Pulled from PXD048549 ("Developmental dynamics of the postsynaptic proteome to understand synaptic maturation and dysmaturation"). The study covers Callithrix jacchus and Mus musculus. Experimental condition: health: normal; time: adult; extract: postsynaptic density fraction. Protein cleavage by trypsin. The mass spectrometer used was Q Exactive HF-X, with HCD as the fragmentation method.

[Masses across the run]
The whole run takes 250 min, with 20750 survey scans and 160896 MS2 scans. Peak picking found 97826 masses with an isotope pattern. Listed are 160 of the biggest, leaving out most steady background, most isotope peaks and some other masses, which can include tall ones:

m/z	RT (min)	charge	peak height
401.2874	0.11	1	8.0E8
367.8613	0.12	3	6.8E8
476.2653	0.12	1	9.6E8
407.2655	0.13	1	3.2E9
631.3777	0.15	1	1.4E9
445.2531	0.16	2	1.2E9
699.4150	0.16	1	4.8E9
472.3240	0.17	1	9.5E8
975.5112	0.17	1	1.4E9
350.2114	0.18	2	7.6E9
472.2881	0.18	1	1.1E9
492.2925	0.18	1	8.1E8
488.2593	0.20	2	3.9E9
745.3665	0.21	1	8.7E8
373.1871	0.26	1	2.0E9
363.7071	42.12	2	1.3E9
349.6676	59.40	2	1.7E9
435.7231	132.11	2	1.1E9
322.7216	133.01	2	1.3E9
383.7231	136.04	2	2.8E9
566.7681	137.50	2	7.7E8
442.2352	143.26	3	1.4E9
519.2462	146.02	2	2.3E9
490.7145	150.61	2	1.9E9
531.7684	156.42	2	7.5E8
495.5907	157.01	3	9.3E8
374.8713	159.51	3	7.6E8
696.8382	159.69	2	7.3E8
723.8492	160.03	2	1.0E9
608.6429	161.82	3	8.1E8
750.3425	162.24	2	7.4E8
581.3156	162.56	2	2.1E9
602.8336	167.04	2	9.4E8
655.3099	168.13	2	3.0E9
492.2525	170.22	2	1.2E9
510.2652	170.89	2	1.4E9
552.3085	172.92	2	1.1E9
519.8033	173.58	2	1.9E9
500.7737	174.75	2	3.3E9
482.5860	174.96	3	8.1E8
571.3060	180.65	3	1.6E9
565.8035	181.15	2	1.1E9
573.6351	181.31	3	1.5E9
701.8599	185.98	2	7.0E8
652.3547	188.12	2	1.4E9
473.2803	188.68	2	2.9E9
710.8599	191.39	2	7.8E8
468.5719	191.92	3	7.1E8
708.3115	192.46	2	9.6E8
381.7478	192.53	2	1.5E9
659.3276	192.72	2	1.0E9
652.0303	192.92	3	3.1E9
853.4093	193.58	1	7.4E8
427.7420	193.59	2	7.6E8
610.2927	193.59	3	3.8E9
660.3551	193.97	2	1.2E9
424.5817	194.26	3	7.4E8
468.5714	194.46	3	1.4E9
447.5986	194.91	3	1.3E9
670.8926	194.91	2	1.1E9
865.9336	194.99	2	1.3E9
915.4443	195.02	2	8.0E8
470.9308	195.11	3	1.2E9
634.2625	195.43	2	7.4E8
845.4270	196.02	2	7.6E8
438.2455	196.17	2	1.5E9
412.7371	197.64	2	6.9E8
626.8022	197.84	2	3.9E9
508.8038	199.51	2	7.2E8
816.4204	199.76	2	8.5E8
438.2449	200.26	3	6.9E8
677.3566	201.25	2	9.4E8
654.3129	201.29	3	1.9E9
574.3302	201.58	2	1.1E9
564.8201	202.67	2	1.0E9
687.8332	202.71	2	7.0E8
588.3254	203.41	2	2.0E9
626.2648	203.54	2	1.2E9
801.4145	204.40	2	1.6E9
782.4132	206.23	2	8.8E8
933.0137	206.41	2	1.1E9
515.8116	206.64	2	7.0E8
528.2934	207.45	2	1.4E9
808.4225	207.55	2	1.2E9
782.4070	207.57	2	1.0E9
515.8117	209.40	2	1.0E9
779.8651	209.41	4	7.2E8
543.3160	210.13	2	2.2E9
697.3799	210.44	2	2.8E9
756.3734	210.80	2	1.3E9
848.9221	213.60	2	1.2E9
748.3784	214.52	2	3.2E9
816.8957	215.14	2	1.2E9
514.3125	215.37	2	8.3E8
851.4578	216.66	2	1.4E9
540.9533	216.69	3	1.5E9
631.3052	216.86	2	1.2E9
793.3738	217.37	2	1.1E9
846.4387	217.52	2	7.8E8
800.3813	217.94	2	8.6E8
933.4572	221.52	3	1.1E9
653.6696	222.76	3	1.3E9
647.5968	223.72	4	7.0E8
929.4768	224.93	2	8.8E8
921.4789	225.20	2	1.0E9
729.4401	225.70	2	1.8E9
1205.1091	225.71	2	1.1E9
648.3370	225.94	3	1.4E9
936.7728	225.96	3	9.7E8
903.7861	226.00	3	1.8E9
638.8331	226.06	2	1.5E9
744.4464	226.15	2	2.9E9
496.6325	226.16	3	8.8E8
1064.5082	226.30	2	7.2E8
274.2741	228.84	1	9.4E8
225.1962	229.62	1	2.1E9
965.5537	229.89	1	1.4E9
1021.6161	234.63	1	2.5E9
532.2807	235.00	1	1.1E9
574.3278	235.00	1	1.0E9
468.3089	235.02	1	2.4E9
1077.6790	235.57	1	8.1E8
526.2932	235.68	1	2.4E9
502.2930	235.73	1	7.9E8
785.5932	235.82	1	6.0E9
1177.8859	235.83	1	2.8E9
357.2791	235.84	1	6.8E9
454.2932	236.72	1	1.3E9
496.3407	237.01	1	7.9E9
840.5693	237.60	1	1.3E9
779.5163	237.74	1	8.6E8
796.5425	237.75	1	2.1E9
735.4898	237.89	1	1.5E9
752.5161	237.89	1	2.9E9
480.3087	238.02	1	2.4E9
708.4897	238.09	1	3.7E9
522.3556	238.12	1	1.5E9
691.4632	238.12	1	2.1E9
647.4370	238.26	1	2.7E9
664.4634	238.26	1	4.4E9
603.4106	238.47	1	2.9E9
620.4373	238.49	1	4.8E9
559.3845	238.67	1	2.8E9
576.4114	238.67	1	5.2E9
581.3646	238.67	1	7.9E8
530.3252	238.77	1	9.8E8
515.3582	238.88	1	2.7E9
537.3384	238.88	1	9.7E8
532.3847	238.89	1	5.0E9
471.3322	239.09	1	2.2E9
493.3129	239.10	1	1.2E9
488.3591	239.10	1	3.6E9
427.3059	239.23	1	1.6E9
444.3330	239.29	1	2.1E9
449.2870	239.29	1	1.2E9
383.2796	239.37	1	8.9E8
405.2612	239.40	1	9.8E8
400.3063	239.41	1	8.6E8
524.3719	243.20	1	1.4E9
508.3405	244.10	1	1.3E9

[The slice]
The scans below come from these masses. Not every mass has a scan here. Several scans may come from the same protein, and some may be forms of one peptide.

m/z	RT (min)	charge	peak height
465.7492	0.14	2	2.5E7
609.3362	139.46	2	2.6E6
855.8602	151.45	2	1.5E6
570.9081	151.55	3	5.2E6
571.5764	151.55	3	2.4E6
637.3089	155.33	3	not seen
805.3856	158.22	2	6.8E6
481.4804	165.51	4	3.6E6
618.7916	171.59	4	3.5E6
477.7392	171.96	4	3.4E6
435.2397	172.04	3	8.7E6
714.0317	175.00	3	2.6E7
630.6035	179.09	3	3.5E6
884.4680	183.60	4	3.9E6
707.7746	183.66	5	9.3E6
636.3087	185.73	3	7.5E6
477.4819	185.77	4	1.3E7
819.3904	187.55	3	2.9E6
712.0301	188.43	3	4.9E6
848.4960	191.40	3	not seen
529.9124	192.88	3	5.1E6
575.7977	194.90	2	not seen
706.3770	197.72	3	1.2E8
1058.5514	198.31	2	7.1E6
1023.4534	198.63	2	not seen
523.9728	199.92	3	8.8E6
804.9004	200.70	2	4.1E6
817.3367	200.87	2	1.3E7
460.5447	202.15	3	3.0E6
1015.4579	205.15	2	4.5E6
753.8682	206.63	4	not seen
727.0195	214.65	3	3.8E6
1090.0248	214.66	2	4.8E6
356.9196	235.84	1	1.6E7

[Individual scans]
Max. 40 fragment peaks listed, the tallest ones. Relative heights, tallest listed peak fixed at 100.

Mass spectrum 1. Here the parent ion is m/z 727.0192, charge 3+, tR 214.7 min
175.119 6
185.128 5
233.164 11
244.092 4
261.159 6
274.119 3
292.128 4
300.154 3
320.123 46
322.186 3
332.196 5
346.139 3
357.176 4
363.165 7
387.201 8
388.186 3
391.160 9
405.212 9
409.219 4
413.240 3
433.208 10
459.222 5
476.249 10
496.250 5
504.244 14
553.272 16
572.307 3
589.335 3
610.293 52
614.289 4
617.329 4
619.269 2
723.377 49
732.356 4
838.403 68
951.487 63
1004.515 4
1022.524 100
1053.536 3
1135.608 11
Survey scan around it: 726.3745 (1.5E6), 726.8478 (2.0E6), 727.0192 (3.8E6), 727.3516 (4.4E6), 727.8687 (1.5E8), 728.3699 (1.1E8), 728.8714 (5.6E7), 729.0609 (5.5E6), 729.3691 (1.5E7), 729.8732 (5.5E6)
Call: VPGDTEVVC[Carboxymethyl]APPTAYIDFAR
Certainty: about even
From: Triosephosphate isomerase (TPI1, F7BWS5), if the peptide is right
Peaks accounted for: 175.119 -> y_1, 1053.536 -> y_9, 838.403 -> y_7-NH3, 732.356 -> y_13-H2O(2+)

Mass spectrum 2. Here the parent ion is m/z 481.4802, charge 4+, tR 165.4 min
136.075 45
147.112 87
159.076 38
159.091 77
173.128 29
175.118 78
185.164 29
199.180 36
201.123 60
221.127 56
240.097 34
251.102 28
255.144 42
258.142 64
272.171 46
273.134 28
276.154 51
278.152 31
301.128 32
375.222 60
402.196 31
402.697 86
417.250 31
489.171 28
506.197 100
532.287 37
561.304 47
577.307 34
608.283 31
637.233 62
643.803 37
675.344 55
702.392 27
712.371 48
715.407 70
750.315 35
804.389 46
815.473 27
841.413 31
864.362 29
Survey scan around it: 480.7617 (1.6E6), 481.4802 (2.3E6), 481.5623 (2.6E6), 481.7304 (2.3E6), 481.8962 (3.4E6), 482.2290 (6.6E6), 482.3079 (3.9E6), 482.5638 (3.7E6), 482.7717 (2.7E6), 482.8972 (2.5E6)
Call: SNM[Oxidation]PHLSADIESAHIER
Certainty: about even
From: Synaptic Ras GTPase activating protein 1 (SYNGAP1, F7INP7), if the peptide is right
Peaks accounted for: 175.118 -> y_1, 417.250 -> y_3, 712.371 -> y_6, 841.413 -> y_7

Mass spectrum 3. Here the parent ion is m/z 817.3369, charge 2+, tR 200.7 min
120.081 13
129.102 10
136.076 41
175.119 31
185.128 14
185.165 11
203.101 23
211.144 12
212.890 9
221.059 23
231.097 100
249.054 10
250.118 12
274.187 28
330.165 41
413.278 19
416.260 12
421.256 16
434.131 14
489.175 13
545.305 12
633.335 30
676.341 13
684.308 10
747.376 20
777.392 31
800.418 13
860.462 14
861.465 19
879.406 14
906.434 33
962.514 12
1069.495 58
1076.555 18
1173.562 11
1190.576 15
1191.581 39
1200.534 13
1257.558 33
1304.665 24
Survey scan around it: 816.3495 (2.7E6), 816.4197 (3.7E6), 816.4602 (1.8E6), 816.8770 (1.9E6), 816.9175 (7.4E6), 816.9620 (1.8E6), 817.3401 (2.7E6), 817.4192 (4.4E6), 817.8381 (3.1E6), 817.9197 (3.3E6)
Call: SC[Carboxymethyl]QGMYETMEQLR
Certainty: almost certain
From: TBC1 domain family member 10B (TBC1D10B, F6ZY49)
Peaks accounted for: 175.119 -> y_1, 416.260 -> y_3, 545.305 -> y_4, 676.341 -> y_5, 777.392 -> y_6, 906.434 -> y_7, 1069.495 -> y_8, 1200.534 -> y_9, 1257.558 -> y_10, 249.054 -> b_2, 434.131 -> b_4, 684.308 -> y_11-H2O(2+), 221.059 -> a_2, 136.076 -> imm Y

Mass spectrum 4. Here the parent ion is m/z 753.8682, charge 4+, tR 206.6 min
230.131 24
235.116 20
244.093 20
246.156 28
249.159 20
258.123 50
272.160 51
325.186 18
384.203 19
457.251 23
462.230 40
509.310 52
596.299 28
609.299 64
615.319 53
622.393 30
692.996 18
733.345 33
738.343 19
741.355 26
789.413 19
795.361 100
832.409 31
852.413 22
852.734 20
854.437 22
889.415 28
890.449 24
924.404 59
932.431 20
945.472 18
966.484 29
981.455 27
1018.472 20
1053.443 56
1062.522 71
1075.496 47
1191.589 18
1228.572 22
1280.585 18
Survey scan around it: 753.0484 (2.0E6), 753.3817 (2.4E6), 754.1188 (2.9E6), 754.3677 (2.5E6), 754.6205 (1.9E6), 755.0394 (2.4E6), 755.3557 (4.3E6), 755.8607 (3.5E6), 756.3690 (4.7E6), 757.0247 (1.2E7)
Call: TVAWVSNMPHLSADIESAHIEREEYK
Certainty: about even
From: Synaptic Ras GTPase activating protein 1 (SYNGAP1, F7INP7), if the peptide is right
Peaks accounted for: 966.484 -> y_7, 945.472 -> y_16(2+), 1062.522 -> y_18(2+), 1228.572 -> y_21(2+), 852.413 -> y_22(3+), 272.160 -> b_3, 889.415 -> b_8, 741.355 -> b_7-NH3

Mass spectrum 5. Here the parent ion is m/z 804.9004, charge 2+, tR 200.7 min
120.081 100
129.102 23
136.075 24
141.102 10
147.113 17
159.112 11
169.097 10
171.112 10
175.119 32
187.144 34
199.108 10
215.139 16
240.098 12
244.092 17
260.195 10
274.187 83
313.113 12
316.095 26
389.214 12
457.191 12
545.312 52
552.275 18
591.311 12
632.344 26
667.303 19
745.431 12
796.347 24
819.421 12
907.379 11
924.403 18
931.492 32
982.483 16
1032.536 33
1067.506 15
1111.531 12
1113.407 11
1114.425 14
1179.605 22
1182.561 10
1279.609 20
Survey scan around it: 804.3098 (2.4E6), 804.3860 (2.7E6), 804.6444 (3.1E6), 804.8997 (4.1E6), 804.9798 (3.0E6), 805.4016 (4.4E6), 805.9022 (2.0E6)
Call: VSN[Deamidated]GAFTGEISPGMIK
Certainty: highly likely
From: Triosephosphate isomerase (TPI1, F7BWS5)
Peaks accounted for: 147.113 -> y_1, 260.195 -> y_2, 545.312 -> y_5, 632.344 -> y_6, 745.431 -> y_7, 931.492 -> y_9, 1032.536 -> y_10, 1179.605 -> y_11, 129.102 -> y_1-H2O, 169.097 -> b_2-H2O, 159.112 -> a_2, 244.092 -> int N[Deamidated]GA, 120.081 -> imm F

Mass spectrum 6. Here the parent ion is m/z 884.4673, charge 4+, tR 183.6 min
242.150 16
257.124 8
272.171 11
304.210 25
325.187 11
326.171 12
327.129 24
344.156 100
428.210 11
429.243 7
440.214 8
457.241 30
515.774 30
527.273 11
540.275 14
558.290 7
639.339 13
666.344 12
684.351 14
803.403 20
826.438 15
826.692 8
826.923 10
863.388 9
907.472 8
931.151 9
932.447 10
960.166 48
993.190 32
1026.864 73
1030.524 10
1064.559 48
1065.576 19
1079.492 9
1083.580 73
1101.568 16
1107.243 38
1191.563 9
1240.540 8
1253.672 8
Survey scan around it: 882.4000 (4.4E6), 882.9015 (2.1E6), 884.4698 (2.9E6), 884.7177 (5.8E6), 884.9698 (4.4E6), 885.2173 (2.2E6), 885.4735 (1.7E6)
Call: SQQLTVSAAQKPRPSSGNLLQSPEPSYGPTRPR
Certainty: highly likely
From: Synaptic Ras GTPase activating protein 1 (SYNGAP1, F7INP7)
Peaks accounted for: 272.171 -> y_2, 1030.524 -> y_9, 515.774 -> y_9(2+), 907.472 -> y_25(3+), 931.151 -> y_26(3+), 960.166 -> y_27(3+), 993.190 -> y_28(3+), 1026.864 -> y_29(3+), 1064.559 -> y_30(3+), 1107.243 -> y_31(3+), 344.156 -> b_3, 457.241 -> b_4, 558.290 -> b_5, 327.129 -> b_3-NH3, 440.214 -> b_4-NH3, 540.275 -> b_5-H2O, 639.339 -> b_6-H2O, 429.243 -> a_4, 242.150 -> int QL, 257.124 -> int QQ

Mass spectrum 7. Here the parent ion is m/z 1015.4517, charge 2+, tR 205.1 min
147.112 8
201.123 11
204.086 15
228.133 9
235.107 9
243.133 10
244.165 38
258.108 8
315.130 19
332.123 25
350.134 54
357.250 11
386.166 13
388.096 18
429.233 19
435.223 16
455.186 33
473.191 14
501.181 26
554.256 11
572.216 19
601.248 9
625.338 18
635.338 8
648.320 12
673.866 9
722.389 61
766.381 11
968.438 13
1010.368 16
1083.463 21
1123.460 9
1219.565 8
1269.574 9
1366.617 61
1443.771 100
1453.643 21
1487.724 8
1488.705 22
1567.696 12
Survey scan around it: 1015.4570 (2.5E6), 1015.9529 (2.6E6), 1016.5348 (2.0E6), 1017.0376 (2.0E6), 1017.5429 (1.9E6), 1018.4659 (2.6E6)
Call: FSDLNSPSVDSDMYDLPK
Certainty: highly likely
From: Emerin (Predicted) (EMD, B0KWW4)
Peaks accounted for: 147.112 -> y_1, 244.165 -> y_2, 357.250 -> y_3, 635.338 -> y_5, 766.381 -> y_6, 968.438 -> y_8, 1083.463 -> y_9, 1269.574 -> y_11, 1366.617 -> y_12, 1453.643 -> y_13, 1567.696 -> y_14, 235.107 -> b_2, 350.134 -> b_3, 332.123 -> b_3-H2O, 386.166 -> int NSPS, 601.248 -> int PSVDSD

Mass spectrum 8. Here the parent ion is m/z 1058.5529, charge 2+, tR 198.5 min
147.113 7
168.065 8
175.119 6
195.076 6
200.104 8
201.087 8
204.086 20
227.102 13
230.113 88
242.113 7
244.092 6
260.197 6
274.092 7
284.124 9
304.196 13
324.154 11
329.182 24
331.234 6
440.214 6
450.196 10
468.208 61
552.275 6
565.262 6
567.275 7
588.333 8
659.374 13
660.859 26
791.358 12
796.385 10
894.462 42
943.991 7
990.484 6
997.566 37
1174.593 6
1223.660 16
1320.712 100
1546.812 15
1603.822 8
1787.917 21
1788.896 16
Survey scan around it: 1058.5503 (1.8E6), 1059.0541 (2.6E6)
Call: TQVPSGPEPPEPAAVAGAEALK
Certainty: almost certain
From: TBC1 domain family member 10B (TBC1D10B, F6ZY49)
Peaks accounted for: 147.113 -> y_1, 260.197 -> y_2, 331.234 -> y_3, 588.333 -> y_6, 659.374 -> y_7, 997.566 -> y_11, 1223.660 -> y_13, 1320.712 -> y_14, 660.859 -> y_14(2+), 1546.812 -> y_16, 1603.822 -> y_17, 1787.917 -> y_19, 894.462 -> y_19(2+), 943.991 -> y_20(2+), 230.113 -> b_2, 329.182 -> b_3, 796.385 -> b_8, 990.484 -> b_10, 552.275 -> b_6-H2O, 200.104 -> int AGA, 201.087 -> int AE, 227.102 -> int PE, 242.113 -> int PSG, 284.124 -> int GPE, 324.154 -> int PEP, 468.208 -> int PSGPE, 565.262 -> int PSGPEP

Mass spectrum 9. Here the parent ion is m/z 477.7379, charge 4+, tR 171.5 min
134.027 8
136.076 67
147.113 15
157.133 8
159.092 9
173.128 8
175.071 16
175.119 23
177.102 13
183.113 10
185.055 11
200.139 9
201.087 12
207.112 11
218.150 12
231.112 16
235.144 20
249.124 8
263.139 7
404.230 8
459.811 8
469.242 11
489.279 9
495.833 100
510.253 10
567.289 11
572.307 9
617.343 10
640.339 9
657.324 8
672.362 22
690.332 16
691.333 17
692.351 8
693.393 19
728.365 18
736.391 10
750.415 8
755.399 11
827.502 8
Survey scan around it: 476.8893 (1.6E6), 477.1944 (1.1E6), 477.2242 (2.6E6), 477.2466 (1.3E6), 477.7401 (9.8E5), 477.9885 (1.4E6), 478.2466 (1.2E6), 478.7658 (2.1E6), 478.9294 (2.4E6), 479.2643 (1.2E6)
Call: DSAYQSIAHYRPVSASR
Certainty: highly likely
From: Emerin (Predicted) (EMD, B0KWW4)
Peaks accounted for: 175.119 -> y_1, 572.307 -> y_10(2+), 672.362 -> y_12(2+), 736.391 -> y_13(2+), 185.055 -> b_2-H2O, 175.071 -> a_2, 136.076 -> imm Y

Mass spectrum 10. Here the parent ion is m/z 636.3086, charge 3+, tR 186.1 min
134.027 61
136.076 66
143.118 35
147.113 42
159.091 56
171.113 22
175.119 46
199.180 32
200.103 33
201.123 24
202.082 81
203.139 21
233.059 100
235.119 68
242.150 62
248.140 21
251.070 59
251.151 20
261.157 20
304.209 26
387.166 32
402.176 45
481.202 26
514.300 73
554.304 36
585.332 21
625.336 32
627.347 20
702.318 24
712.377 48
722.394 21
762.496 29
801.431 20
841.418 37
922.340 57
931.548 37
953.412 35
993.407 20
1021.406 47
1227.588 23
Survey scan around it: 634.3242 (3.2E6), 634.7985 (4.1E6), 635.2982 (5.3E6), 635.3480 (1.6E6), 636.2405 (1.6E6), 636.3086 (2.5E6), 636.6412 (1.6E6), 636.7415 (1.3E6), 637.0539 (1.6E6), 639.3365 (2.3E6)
Call: SNMPHLSADIESAHIER
Certainty: almost certain
From: Synaptic Ras GTPase activating protein 1 (SYNGAP1, F7INP7)
Peaks accounted for: 175.119 -> y_1, 554.304 -> y_4, 625.336 -> y_5, 712.377 -> y_6, 841.418 -> y_7, 1227.588 -> y_11, 202.082 -> b_2, 953.412 -> b_9

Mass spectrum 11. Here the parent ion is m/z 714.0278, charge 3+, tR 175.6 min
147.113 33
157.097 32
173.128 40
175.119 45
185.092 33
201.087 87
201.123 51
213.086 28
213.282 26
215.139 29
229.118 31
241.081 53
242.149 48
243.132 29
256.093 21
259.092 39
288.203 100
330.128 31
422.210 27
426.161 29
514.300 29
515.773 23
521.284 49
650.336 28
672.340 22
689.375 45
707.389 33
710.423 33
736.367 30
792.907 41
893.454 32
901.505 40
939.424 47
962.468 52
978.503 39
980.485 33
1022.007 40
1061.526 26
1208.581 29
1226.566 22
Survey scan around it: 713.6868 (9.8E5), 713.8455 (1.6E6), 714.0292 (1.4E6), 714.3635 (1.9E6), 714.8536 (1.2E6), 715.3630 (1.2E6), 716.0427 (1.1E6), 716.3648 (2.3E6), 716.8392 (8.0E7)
Call: PSSGNLLQSPEPSYGPTRPR
Certainty: highly likely
From: Synaptic Ras GTPase activating protein 1 (SYNGAP1, F7INP7)
Peaks accounted for: 175.119 -> y_1, 515.773 -> y_9(2+), 672.340 -> y_12(2+), 736.367 -> y_13(2+), 792.907 -> y_14(2+), 978.503 -> y_18(2+), 1022.007 -> y_19(2+), 185.092 -> b_2, 426.161 -> b_5-NH3, 157.097 -> a_2

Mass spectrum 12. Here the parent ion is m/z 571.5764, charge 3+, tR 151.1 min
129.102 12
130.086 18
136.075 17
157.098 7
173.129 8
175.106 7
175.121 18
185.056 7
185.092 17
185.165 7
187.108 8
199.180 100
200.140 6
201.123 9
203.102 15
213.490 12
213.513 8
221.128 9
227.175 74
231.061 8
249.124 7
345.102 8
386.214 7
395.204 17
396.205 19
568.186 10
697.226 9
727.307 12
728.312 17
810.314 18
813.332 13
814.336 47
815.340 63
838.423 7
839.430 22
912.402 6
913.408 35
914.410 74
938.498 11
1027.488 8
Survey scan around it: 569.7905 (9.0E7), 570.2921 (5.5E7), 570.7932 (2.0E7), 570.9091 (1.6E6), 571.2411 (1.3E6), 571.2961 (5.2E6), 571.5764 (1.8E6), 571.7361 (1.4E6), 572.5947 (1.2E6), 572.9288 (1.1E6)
Call: none found

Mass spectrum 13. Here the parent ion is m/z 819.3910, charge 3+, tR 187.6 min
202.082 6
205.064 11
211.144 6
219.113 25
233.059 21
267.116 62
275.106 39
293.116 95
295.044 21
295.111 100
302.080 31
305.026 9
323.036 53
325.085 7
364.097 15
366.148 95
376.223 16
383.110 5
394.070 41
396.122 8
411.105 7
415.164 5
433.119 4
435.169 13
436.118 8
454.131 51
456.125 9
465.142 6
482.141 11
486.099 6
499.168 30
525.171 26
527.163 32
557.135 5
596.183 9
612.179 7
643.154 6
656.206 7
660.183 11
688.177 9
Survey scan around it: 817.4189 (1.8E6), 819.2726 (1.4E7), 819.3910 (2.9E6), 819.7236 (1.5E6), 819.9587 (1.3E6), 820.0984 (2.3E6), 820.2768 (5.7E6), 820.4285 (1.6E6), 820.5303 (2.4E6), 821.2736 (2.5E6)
Call: no peptide assigned

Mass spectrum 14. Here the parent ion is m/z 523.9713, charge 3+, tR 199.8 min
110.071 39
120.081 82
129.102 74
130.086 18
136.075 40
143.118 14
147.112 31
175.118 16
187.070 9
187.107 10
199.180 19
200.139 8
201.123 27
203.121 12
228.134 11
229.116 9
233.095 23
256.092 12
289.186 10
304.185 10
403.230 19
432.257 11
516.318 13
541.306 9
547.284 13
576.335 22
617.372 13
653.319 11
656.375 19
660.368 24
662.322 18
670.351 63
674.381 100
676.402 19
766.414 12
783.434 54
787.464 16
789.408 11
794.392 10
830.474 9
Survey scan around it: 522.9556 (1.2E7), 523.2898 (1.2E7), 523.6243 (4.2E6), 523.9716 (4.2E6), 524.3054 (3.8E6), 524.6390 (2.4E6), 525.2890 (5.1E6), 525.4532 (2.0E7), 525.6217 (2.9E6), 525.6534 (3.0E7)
Call: KQNLGELIGTLNAAK
Certainty: almost certain
From: Triosephosphate isomerase (TPI1, F7BWS5)
Peaks accounted for: 147.112 -> y_1, 289.186 -> y_3, 403.230 -> y_4, 516.318 -> y_5, 674.381 -> y_7, 787.464 -> y_8, 541.306 -> b_5, 670.351 -> b_6, 783.434 -> b_7, 129.102 -> y_1-H2O, 130.086 -> y_1-NH3, 200.139 -> y_2-H2O, 201.123 -> y_2-NH3, 656.375 -> y_7-H2O, 120.081 -> b_2-H2O(2+), 653.319 -> b_6-NH3, 766.414 -> b_7-NH3, 187.070 -> int GE, 228.134 -> int NL

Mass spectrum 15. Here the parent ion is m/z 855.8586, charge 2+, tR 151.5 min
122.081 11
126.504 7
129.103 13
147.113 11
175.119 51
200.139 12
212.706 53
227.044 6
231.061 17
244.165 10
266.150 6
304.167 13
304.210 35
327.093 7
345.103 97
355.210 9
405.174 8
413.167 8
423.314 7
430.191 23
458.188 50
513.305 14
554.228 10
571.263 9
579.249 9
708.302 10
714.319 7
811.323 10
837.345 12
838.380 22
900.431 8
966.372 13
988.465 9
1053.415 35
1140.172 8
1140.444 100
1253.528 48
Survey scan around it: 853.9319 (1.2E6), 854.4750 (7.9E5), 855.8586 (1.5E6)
Call: DDNLLSSEEEC[Carboxymethyl]KDR
Certainty: almost certain
From: Emerin (Predicted) (EMD, B0KWW4)
Peaks accounted for: 175.119 -> y_1, 579.249 -> y_4, 708.302 -> y_5, 837.345 -> y_6, 966.372 -> y_7, 1053.415 -> y_8, 1140.444 -> y_9, 1253.528 -> y_10, 231.061 -> b_2, 345.103 -> b_3, 458.188 -> b_4, 327.093 -> b_3-H2O, 430.191 -> a_4

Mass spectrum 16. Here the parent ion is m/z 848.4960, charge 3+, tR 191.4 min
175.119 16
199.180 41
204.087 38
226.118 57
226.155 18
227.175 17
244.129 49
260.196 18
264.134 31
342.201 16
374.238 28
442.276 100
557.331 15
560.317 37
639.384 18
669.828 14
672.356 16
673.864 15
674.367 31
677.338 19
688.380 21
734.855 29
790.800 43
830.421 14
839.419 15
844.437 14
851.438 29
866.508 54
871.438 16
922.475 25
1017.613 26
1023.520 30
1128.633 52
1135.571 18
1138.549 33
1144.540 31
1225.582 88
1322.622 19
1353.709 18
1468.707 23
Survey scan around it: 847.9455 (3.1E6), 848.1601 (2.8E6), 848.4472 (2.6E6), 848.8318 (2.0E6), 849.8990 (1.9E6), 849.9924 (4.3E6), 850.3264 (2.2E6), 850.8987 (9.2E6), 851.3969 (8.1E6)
Call: TAPGALTAKPPLAPKPGITVASGVTAR isolated at M+1
Certainty: about even
From: TBC1 domain family member 10B (TBC1D10B, F6ZY49), if the peptide is right
Peaks accounted for: 175.119 -> y_1, 1128.633 -> y_12, 866.508 -> y_18(2+), 790.800 -> y_25(3+), 844.437 -> y_9-NH3

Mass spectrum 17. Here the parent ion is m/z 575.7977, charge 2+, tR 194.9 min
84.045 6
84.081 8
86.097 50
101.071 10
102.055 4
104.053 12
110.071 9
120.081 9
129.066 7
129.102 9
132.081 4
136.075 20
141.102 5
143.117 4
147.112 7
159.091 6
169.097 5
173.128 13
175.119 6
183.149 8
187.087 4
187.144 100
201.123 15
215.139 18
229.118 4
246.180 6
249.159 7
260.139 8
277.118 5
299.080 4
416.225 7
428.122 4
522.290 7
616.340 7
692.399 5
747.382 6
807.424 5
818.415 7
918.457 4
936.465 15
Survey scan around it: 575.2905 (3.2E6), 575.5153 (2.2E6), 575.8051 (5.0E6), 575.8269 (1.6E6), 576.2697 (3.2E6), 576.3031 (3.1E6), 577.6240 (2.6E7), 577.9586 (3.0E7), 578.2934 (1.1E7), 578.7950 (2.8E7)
Call: none found

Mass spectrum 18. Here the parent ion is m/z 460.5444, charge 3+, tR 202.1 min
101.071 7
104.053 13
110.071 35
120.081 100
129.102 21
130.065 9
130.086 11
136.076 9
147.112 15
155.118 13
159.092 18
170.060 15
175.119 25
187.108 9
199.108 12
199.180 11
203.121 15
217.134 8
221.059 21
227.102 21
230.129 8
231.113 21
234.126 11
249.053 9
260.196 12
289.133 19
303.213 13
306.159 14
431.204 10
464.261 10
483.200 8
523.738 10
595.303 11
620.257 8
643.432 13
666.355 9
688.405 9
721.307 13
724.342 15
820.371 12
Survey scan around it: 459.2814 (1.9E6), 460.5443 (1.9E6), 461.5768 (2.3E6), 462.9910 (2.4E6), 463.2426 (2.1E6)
Call: WFPEVTHFC[Carboxymethyl]R
Certainty: almost certain
From: Rho-related GTP-binding protein RhoF (Rhof, Q8BYP3, Mus musculus)
Peaks accounted for: 175.119 -> y_1, 483.200 -> y_3, 620.257 -> y_4, 721.307 -> y_5, 820.371 -> y_6, 523.738 -> y_8(2+), 431.204 -> b_3, 306.159 -> a_2, 199.108 -> int PE-CO, 227.102 -> int PE, 110.071 -> imm H, 120.081 -> imm F, 159.092 -> imm W

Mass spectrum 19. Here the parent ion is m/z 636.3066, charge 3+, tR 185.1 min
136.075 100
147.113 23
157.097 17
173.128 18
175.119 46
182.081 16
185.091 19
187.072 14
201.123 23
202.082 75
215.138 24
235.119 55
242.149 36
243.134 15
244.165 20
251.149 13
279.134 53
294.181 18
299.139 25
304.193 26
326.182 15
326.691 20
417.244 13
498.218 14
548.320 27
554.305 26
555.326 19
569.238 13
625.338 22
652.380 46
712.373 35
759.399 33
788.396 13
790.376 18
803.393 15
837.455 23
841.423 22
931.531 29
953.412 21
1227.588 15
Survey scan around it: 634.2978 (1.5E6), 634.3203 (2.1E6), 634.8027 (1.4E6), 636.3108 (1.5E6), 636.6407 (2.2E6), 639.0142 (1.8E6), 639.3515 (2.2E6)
Same precursor as scan 10. Shared peaks include scan 10's b_2, b_9, y_1, y_4, y_5, y_6, y_7 and y_11.
Call: SNMPHLSADIESAHIER
Certainty: almost certain
From: Synaptic Ras GTPase activating protein 1 (SYNGAP1, F7INP7)
Peaks accounted for: 175.119 -> y_1, 417.244 -> y_3, 554.305 -> y_4, 625.338 -> y_5, 712.373 -> y_6, 841.423 -> y_7, 1227.588 -> y_11, 202.082 -> b_2, 953.412 -> b_9

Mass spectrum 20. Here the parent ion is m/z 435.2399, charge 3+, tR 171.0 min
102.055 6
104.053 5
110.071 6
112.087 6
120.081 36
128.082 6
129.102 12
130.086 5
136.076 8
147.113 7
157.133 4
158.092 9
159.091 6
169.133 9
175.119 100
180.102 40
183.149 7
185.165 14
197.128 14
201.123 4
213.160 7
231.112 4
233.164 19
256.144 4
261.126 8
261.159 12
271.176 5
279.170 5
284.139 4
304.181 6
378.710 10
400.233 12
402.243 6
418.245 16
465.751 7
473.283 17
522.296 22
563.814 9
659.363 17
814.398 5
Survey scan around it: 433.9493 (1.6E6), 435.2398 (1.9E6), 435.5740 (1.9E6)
Call: LM[Oxidation]LVEEELRR
Certainty: highly likely
From: Synaptic Ras GTPase activating protein 1 (SYNGAP1, F7INP7)
Peaks accounted for: 175.119 -> y_1, 465.751 -> y_7(2+), 522.296 -> y_8(2+), 261.126 -> b_2, 473.283 -> b_4, 158.092 -> y_1-NH3, 814.398 -> y_6-NH3, 197.128 -> b_2-CH4SO, 102.055 -> imm E, 104.053 -> imm M, 112.087 -> imm R-NH3

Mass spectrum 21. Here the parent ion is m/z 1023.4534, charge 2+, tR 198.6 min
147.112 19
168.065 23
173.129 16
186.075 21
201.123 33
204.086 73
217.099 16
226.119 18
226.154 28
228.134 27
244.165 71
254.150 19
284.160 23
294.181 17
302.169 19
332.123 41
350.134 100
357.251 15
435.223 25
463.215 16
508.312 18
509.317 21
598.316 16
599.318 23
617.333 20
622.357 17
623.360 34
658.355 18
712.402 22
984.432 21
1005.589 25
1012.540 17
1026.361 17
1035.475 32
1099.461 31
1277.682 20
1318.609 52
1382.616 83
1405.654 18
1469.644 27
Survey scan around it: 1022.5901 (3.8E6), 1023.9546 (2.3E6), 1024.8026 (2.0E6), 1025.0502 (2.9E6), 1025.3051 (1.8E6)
Relative to scan 7, the neutral mass is about 16.00 Da heavier. Shared peaks include scan 7's b_3, y_1, y_2 and y_3. Shifted by that mass: that scan's y_8 to 984.432, y_9 to 1099.461, y_12 to 1382.616, y_13 to 1469.644.
Call: FSDLNSPSVDSDM[Oxidation]YDLPK
Certainty: almost certain
From: Emerin (Predicted) (EMD, B0KWW4)
Peaks accounted for: 147.112 -> y_1, 244.165 -> y_2, 357.251 -> y_3, 984.432 -> y_8, 1099.461 -> y_9, 1382.616 -> y_12, 1469.644 -> y_13, 350.134 -> b_3, 463.215 -> b_4, 226.154 -> y_2-H2O, 617.333 -> y_5-H2O, 1318.609 -> y_12-CH4SO, 1405.654 -> y_13-CH4SO, 217.099 -> b_2-H2O, 332.123 -> b_3-H2O, 435.223 -> a_4, 284.160 -> int PSV

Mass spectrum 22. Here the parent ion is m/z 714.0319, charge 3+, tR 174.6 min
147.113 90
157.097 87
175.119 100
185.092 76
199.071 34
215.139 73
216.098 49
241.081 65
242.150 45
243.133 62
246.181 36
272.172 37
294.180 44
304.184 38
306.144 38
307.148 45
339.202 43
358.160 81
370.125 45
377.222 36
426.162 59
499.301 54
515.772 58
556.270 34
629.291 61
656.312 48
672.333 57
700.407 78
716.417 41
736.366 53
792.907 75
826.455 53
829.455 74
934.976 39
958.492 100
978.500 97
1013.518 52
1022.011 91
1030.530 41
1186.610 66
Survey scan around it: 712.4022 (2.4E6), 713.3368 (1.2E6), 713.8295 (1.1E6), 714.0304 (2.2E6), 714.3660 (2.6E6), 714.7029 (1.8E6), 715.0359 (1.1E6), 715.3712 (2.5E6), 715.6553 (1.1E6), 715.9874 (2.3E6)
Same precursor as scan 11. The peaks in common include that scan's b_2, y_1, y_9(2+), y_12(2+), y_13(2+), y_14(2+), y_18(2+) and y_19(2+).
Call: PSSGNLLQSPEPSYGPTRPR
Certainty: highly likely
From: Synaptic Ras GTPase activating protein 1 (SYNGAP1, F7INP7)
Peaks accounted for: 175.119 -> y_1, 272.172 -> y_2, 1030.530 -> y_9, 515.772 -> y_9(2+), 672.333 -> y_12(2+), 736.366 -> y_13(2+), 792.907 -> y_14(2+), 978.500 -> y_18(2+), 1022.011 -> y_19(2+), 185.092 -> b_2, 556.270 -> b_6, 1013.518 -> y_9-NH3, 426.162 -> b_5-NH3, 157.097 -> a_2, 216.098 -> int QS, 242.150 -> int LQ

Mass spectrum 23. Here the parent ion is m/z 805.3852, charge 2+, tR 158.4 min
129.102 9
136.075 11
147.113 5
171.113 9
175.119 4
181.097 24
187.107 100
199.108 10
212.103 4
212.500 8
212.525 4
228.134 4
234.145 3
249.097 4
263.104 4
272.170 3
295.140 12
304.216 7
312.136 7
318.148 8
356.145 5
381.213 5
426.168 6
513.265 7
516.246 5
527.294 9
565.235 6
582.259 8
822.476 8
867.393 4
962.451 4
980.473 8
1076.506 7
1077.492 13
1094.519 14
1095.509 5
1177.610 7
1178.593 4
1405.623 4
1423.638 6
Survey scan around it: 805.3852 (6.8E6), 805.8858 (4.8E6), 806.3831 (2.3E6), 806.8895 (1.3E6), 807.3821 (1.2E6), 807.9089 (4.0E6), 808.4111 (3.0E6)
Call: QHSQTPSTLNPTMPA
Certainty: highly likely
From: Synaptic Ras GTPase activating protein 1 (SYNGAP1, F7INP7)
Peaks accounted for: 187.107 -> y_2, 318.148 -> y_3, 516.246 -> y_5, 582.259 -> b_5, 867.393 -> b_8, 980.473 -> b_9, 1094.519 -> b_10, 249.097 -> b_2-NH3, 565.235 -> b_5-NH3, 1076.506 -> b_10-H2O, 1077.492 -> b_10-NH3, 171.113 -> int TP-CO, 181.097 -> int TP-H2O, 199.108 -> int TP, 212.103 -> int NP, 228.134 -> int LN, 513.265 -> int PSTLN

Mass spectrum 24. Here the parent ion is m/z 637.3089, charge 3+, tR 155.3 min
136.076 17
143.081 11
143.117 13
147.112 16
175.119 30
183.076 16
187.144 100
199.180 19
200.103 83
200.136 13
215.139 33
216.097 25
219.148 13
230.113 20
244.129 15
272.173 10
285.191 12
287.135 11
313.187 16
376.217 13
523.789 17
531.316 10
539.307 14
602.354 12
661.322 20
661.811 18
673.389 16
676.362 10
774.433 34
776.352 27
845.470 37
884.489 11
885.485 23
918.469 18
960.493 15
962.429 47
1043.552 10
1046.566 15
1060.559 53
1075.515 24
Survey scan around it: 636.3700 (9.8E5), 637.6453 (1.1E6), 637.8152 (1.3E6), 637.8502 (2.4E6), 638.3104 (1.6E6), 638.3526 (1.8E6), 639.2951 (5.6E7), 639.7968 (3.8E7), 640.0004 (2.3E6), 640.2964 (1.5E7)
Call: QSATSLPDADTFHHQVR
Certainty: highly likely
From: Emerin (Predicted) (EMD, B0KWW4)
Peaks accounted for: 175.119 -> y_1, 539.307 -> y_4, 676.362 -> y_5, 661.811 -> y_11(2+), 216.097 -> b_2, 287.135 -> b_3

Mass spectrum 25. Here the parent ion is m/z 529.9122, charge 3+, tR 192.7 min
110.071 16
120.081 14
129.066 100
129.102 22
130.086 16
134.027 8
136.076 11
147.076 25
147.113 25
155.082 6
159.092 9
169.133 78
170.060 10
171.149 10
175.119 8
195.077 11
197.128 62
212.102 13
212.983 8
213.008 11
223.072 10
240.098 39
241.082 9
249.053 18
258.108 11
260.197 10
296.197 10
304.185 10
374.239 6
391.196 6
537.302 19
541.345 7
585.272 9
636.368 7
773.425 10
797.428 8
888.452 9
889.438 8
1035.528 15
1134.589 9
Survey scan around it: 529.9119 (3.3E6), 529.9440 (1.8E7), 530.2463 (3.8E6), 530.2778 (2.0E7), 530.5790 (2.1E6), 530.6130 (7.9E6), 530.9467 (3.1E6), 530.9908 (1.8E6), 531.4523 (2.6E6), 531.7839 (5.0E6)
Call: DC[Carboxymethyl]GATWVVLGHSER
Certainty: highly likely
From: Triosephosphate isomerase (TPI1, F7BWS5)
Peaks accounted for: 175.119 -> y_1, 391.196 -> y_3, 585.272 -> y_5, 797.428 -> y_7, 249.053 -> a_2, 110.071 -> imm H, 159.092 -> imm W

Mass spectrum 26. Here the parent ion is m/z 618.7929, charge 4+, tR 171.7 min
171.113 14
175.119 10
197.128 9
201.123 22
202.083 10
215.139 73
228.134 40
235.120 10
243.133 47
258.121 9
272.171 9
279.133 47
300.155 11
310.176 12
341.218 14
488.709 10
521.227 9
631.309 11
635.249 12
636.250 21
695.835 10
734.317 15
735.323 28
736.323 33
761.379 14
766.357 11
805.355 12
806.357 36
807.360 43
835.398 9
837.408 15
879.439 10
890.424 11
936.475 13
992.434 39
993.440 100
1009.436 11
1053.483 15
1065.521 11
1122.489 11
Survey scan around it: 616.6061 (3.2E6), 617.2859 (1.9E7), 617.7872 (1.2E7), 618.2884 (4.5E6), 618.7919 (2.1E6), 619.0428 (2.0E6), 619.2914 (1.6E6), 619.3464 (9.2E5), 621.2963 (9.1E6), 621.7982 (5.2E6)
Call: SNM[Oxidation]PHLSADIESAHIEREEYK
Certainty: about even
From: Synaptic Ras GTPase activating protein 1 (SYNGAP1, F7INP7), if the peptide is right
Peaks accounted for: 310.176 -> y_2, 631.309 -> y_10(2+), 695.835 -> y_11(2+), 202.083 -> b_2, 835.398 -> y_6-H2O, 936.475 -> y_16-H2O(2+)

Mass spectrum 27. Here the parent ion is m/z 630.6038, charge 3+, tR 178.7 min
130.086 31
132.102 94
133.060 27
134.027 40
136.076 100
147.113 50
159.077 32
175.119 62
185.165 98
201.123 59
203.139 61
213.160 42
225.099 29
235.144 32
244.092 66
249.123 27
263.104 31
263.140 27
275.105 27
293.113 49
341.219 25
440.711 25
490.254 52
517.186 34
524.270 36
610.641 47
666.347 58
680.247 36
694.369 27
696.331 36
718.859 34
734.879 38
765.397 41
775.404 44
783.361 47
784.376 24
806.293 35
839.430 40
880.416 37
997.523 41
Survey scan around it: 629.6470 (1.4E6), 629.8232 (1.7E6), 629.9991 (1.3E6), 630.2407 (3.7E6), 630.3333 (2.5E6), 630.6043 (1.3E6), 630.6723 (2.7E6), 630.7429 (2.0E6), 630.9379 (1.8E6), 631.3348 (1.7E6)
Call: SHSYSDEFGPSGTDFTR
Certainty: highly likely
From: Synaptic Ras GTPase activating protein 1 (SYNGAP1, F7INP7)
Peaks accounted for: 175.119 -> y_1, 696.331 -> y_6, 783.361 -> y_7, 880.416 -> y_8, 440.711 -> y_8(2+), 225.099 -> b_2, 806.293 -> b_7, 136.076 -> imm Y

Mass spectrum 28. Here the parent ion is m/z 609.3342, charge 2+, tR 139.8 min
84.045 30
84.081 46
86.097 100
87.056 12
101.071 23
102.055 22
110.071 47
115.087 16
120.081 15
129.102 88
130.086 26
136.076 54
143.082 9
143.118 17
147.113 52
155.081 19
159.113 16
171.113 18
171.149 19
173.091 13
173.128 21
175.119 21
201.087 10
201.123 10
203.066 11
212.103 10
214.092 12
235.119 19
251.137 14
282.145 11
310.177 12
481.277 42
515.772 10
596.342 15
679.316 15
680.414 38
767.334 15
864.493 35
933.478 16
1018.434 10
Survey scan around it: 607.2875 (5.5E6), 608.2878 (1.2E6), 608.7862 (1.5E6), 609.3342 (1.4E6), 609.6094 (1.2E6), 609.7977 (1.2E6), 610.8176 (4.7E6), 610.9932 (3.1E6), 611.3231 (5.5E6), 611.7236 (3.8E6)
Call: AAGGPPSPPPLTR
Certainty: highly likely
From: TBC1 domain family member 10B (TBC1D10B, F6ZY49)
Peaks accounted for: 175.119 -> y_1, 680.414 -> y_6, 864.493 -> y_8, 481.277 -> y_9(2+), 143.082 -> b_2, 115.087 -> a_2, 212.103 -> int GGP, 282.145 -> int PPS, 86.097 -> imm L/I

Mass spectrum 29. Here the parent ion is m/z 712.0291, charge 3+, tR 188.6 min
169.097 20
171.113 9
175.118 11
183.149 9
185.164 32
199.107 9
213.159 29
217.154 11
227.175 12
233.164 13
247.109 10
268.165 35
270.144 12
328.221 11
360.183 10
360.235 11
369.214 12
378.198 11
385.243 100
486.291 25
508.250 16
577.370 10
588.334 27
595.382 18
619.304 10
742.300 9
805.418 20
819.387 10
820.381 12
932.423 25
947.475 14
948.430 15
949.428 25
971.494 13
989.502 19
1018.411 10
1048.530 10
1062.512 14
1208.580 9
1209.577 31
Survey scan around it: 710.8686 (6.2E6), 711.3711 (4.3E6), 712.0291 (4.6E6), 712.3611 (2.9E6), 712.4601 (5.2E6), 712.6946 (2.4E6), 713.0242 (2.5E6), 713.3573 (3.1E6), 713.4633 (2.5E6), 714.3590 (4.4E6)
Call: AEGLHPSLPSPTGNSTPLGSSK
Certainty: highly likely
From: TBC1 domain family member 10B (TBC1D10B, F6ZY49)
Peaks accounted for: 378.198 -> y_4, 588.334 -> y_6, 947.475 -> y_10, 1048.530 -> y_11, 508.250 -> b_5, 805.418 -> b_8, 989.502 -> b_10, 360.183 -> y_4-H2O, 971.494 -> b_10-H2O

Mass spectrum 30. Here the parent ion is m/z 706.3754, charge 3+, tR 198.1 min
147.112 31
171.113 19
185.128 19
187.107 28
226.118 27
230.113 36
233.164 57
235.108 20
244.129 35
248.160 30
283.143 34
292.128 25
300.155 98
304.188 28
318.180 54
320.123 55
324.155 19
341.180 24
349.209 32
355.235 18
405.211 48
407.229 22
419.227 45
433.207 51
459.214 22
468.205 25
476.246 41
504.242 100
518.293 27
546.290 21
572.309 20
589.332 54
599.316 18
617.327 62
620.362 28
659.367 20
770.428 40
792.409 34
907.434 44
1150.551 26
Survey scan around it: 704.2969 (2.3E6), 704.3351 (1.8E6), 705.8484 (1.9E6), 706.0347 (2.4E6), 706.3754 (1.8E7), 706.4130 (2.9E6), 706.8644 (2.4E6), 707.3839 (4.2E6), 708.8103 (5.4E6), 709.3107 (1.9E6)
Call: TQVPSGPEPPEPAAVAGAEALK isolated at M+1
Certainty: less likely
Runners-up: YQILNNEVFAILNKYM[Oxidation]K (less likely)
From: TBC1 domain family member 10B (TBC1D10B, F6ZY49), if the peptide is right
Peaks accounted for (best match): 147.112 -> y_1, 659.367 -> y_7, 230.113 -> b_2

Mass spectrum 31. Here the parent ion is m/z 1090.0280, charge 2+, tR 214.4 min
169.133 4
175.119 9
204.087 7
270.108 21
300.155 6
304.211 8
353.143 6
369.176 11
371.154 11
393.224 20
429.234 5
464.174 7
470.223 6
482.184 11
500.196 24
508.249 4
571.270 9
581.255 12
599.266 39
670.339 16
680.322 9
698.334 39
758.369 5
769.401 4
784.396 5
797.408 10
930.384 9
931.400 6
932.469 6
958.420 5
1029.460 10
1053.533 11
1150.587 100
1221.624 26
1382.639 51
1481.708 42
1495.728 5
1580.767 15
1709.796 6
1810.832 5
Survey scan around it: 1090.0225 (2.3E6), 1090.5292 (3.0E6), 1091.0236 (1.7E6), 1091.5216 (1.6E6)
Call: VPGDTEVVC[Carboxymethyl]APPTAYIDFAR
Certainty: almost certain
From: Triosephosphate isomerase (TPI1, F7BWS5)
Peaks accounted for: 175.119 -> y_1, 393.224 -> y_3, 508.249 -> y_4, 784.396 -> y_6, 1053.533 -> y_9, 1150.587 -> y_10, 1221.624 -> y_11, 1382.639 -> y_12, 1481.708 -> y_13, 1580.767 -> y_14, 369.176 -> b_4, 470.223 -> b_5, 599.266 -> b_6, 698.334 -> b_7, 797.408 -> b_8, 958.420 -> b_9, 1029.460 -> b_10, 581.255 -> b_6-H2O, 680.322 -> b_7-H2O, 169.133 -> a_2, 571.270 -> a_6, 670.339 -> a_7, 270.108 -> int PGD, 371.154 -> int PGDT, 429.234 -> int TEVV, 500.196 -> int PGDTE

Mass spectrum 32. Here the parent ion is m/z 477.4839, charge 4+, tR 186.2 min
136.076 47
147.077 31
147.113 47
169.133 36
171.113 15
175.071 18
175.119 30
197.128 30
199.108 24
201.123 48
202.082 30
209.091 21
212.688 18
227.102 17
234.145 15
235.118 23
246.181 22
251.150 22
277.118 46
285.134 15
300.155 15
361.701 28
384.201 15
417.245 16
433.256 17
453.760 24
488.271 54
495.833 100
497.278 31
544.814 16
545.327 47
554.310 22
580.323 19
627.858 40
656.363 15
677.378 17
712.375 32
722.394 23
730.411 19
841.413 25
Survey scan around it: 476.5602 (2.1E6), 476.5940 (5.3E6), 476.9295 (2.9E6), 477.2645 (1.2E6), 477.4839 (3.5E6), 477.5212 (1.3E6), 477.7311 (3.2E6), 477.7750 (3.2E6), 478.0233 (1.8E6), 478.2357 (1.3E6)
Same neutral mass as scan 10, in a different charge state and at about the same time. The peaks in common include that scan's b_2, y_1, y_4, y_6 and y_7.
Call: SNMPHLSADIESAHIER
Certainty: highly likely
From: Synaptic Ras GTPase activating protein 1 (SYNGAP1, F7INP7)
Peaks accounted for: 175.119 -> y_1, 417.245 -> y_3, 554.310 -> y_4, 712.375 -> y_6, 841.413 -> y_7, 202.082 -> b_2

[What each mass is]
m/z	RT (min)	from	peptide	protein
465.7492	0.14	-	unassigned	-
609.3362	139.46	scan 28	AAGGPPSPPPLTR	TBC1D10B
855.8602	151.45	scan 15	DDNLLSSEEEC[Carboxymethyl]KDR	EMD
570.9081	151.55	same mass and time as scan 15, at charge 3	DDNLLSSEEEC[Carboxymethyl]KDR	EMD
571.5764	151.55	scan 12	unassigned	-
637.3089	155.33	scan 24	QSATSLPDADTFHHQVR	EMD
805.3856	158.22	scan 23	QHSQTPSTLNPTMPA	SYNGAP1
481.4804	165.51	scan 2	SNM[Oxidation]PHLSADIESAHIER (uncertain)	SYNGAP1, if the peptide is right
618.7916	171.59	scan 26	SNM[Oxidation]PHLSADIESAHIEREEYK (uncertain)	SYNGAP1, if the peptide is right
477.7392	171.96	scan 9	DSAYQSIAHYRPVSASR	EMD
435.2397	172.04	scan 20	LM[Oxidation]LVEEELRR	SYNGAP1
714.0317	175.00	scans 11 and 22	PSSGNLLQSPEPSYGPTRPR	SYNGAP1
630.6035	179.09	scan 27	SHSYSDEFGPSGTDFTR	SYNGAP1
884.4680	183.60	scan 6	SQQLTVSAAQKPRPSSGNLLQSPEPSYGPTRPR	SYNGAP1
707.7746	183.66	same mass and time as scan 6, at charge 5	SQQLTVSAAQKPRPSSGNLLQSPEPSYGPTRPR	SYNGAP1
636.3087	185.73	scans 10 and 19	SNMPHLSADIESAHIER	SYNGAP1
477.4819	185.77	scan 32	SNMPHLSADIESAHIER	SYNGAP1
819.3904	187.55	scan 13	unassigned	-
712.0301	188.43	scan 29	AEGLHPSLPSPTGNSTPLGSSK	TBC1D10B
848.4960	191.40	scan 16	TAPGALTAKPPLAPKPGITVASGVTAR isolated at M+1 (only a guess)	TBC1D10B, if the peptide is right
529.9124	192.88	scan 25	DC[Carboxymethyl]GATWVVLGHSER	TPI1
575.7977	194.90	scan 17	unassigned	-
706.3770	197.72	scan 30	TQVPSGPEPPEPAAVAGAEALK isolated at M+1 (only a guess)	TBC1D10B, if the peptide is right
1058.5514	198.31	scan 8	TQVPSGPEPPEPAAVAGAEALK	TBC1D10B
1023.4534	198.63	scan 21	FSDLNSPSVDSDM[Oxidation]YDLPK	EMD
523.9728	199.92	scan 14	KQNLGELIGTLNAAK	TPI1
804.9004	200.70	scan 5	VSN[Deamidated]GAFTGEISPGMIK	TPI1
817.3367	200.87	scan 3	SC[Carboxymethyl]QGMYETMEQLR	TBC1D10B
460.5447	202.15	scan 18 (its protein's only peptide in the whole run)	WFPEVTHFC[Carboxymethyl]R	Rhof (rests on one peptide)
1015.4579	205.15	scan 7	FSDLNSPSVDSDMYDLPK	EMD
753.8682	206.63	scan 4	TVAWVSNMPHLSADIESAHIEREEYK (uncertain)	SYNGAP1, if the peptide is right
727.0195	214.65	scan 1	VPGDTEVVC[Carboxymethyl]APPTAYIDFAR (uncertain)	TPI1, if the peptide is right
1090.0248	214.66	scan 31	VPGDTEVVC[Carboxymethyl]APPTAYIDFAR	TPI1
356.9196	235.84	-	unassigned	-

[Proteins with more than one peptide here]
- Scans 3, 8, 28 and 29: 4 peptides of TBC1 domain family member 10B (TBC1D10B, F6ZY49). These scans cover residues 103-124, 568-580, 668-680 and 694-715 of its 809 residues. Scans 16 and 30 may belong here too.
- Scans 5, 14, 25 and 31: 4 peptides of Triosephosphate isomerase (TPI1, F7BWS5). These scans cover residues 56-90 and 107-136 of its 286 residues. Scan 1 may belong here too.
- Scans 6, 10, 11, 19, 20, 22, 23, 27 and 32: 6 peptides of Synaptic Ras GTPase activating protein 1 (SYNGAP1, F7INP7). These scans cover residues 1003-1019, 1073-1105, 1136-1150, 1159-1175 and 1266-1275 of its 1343 residues. Scans 2, 4 and 26 may belong here too.
- Scans 7, 9, 15, 21 and 24: 4 peptides of Emerin (Predicted) (EMD, B0KWW4). These scans cover residues 62-79, 120-150 and 158-174 of its 258 residues.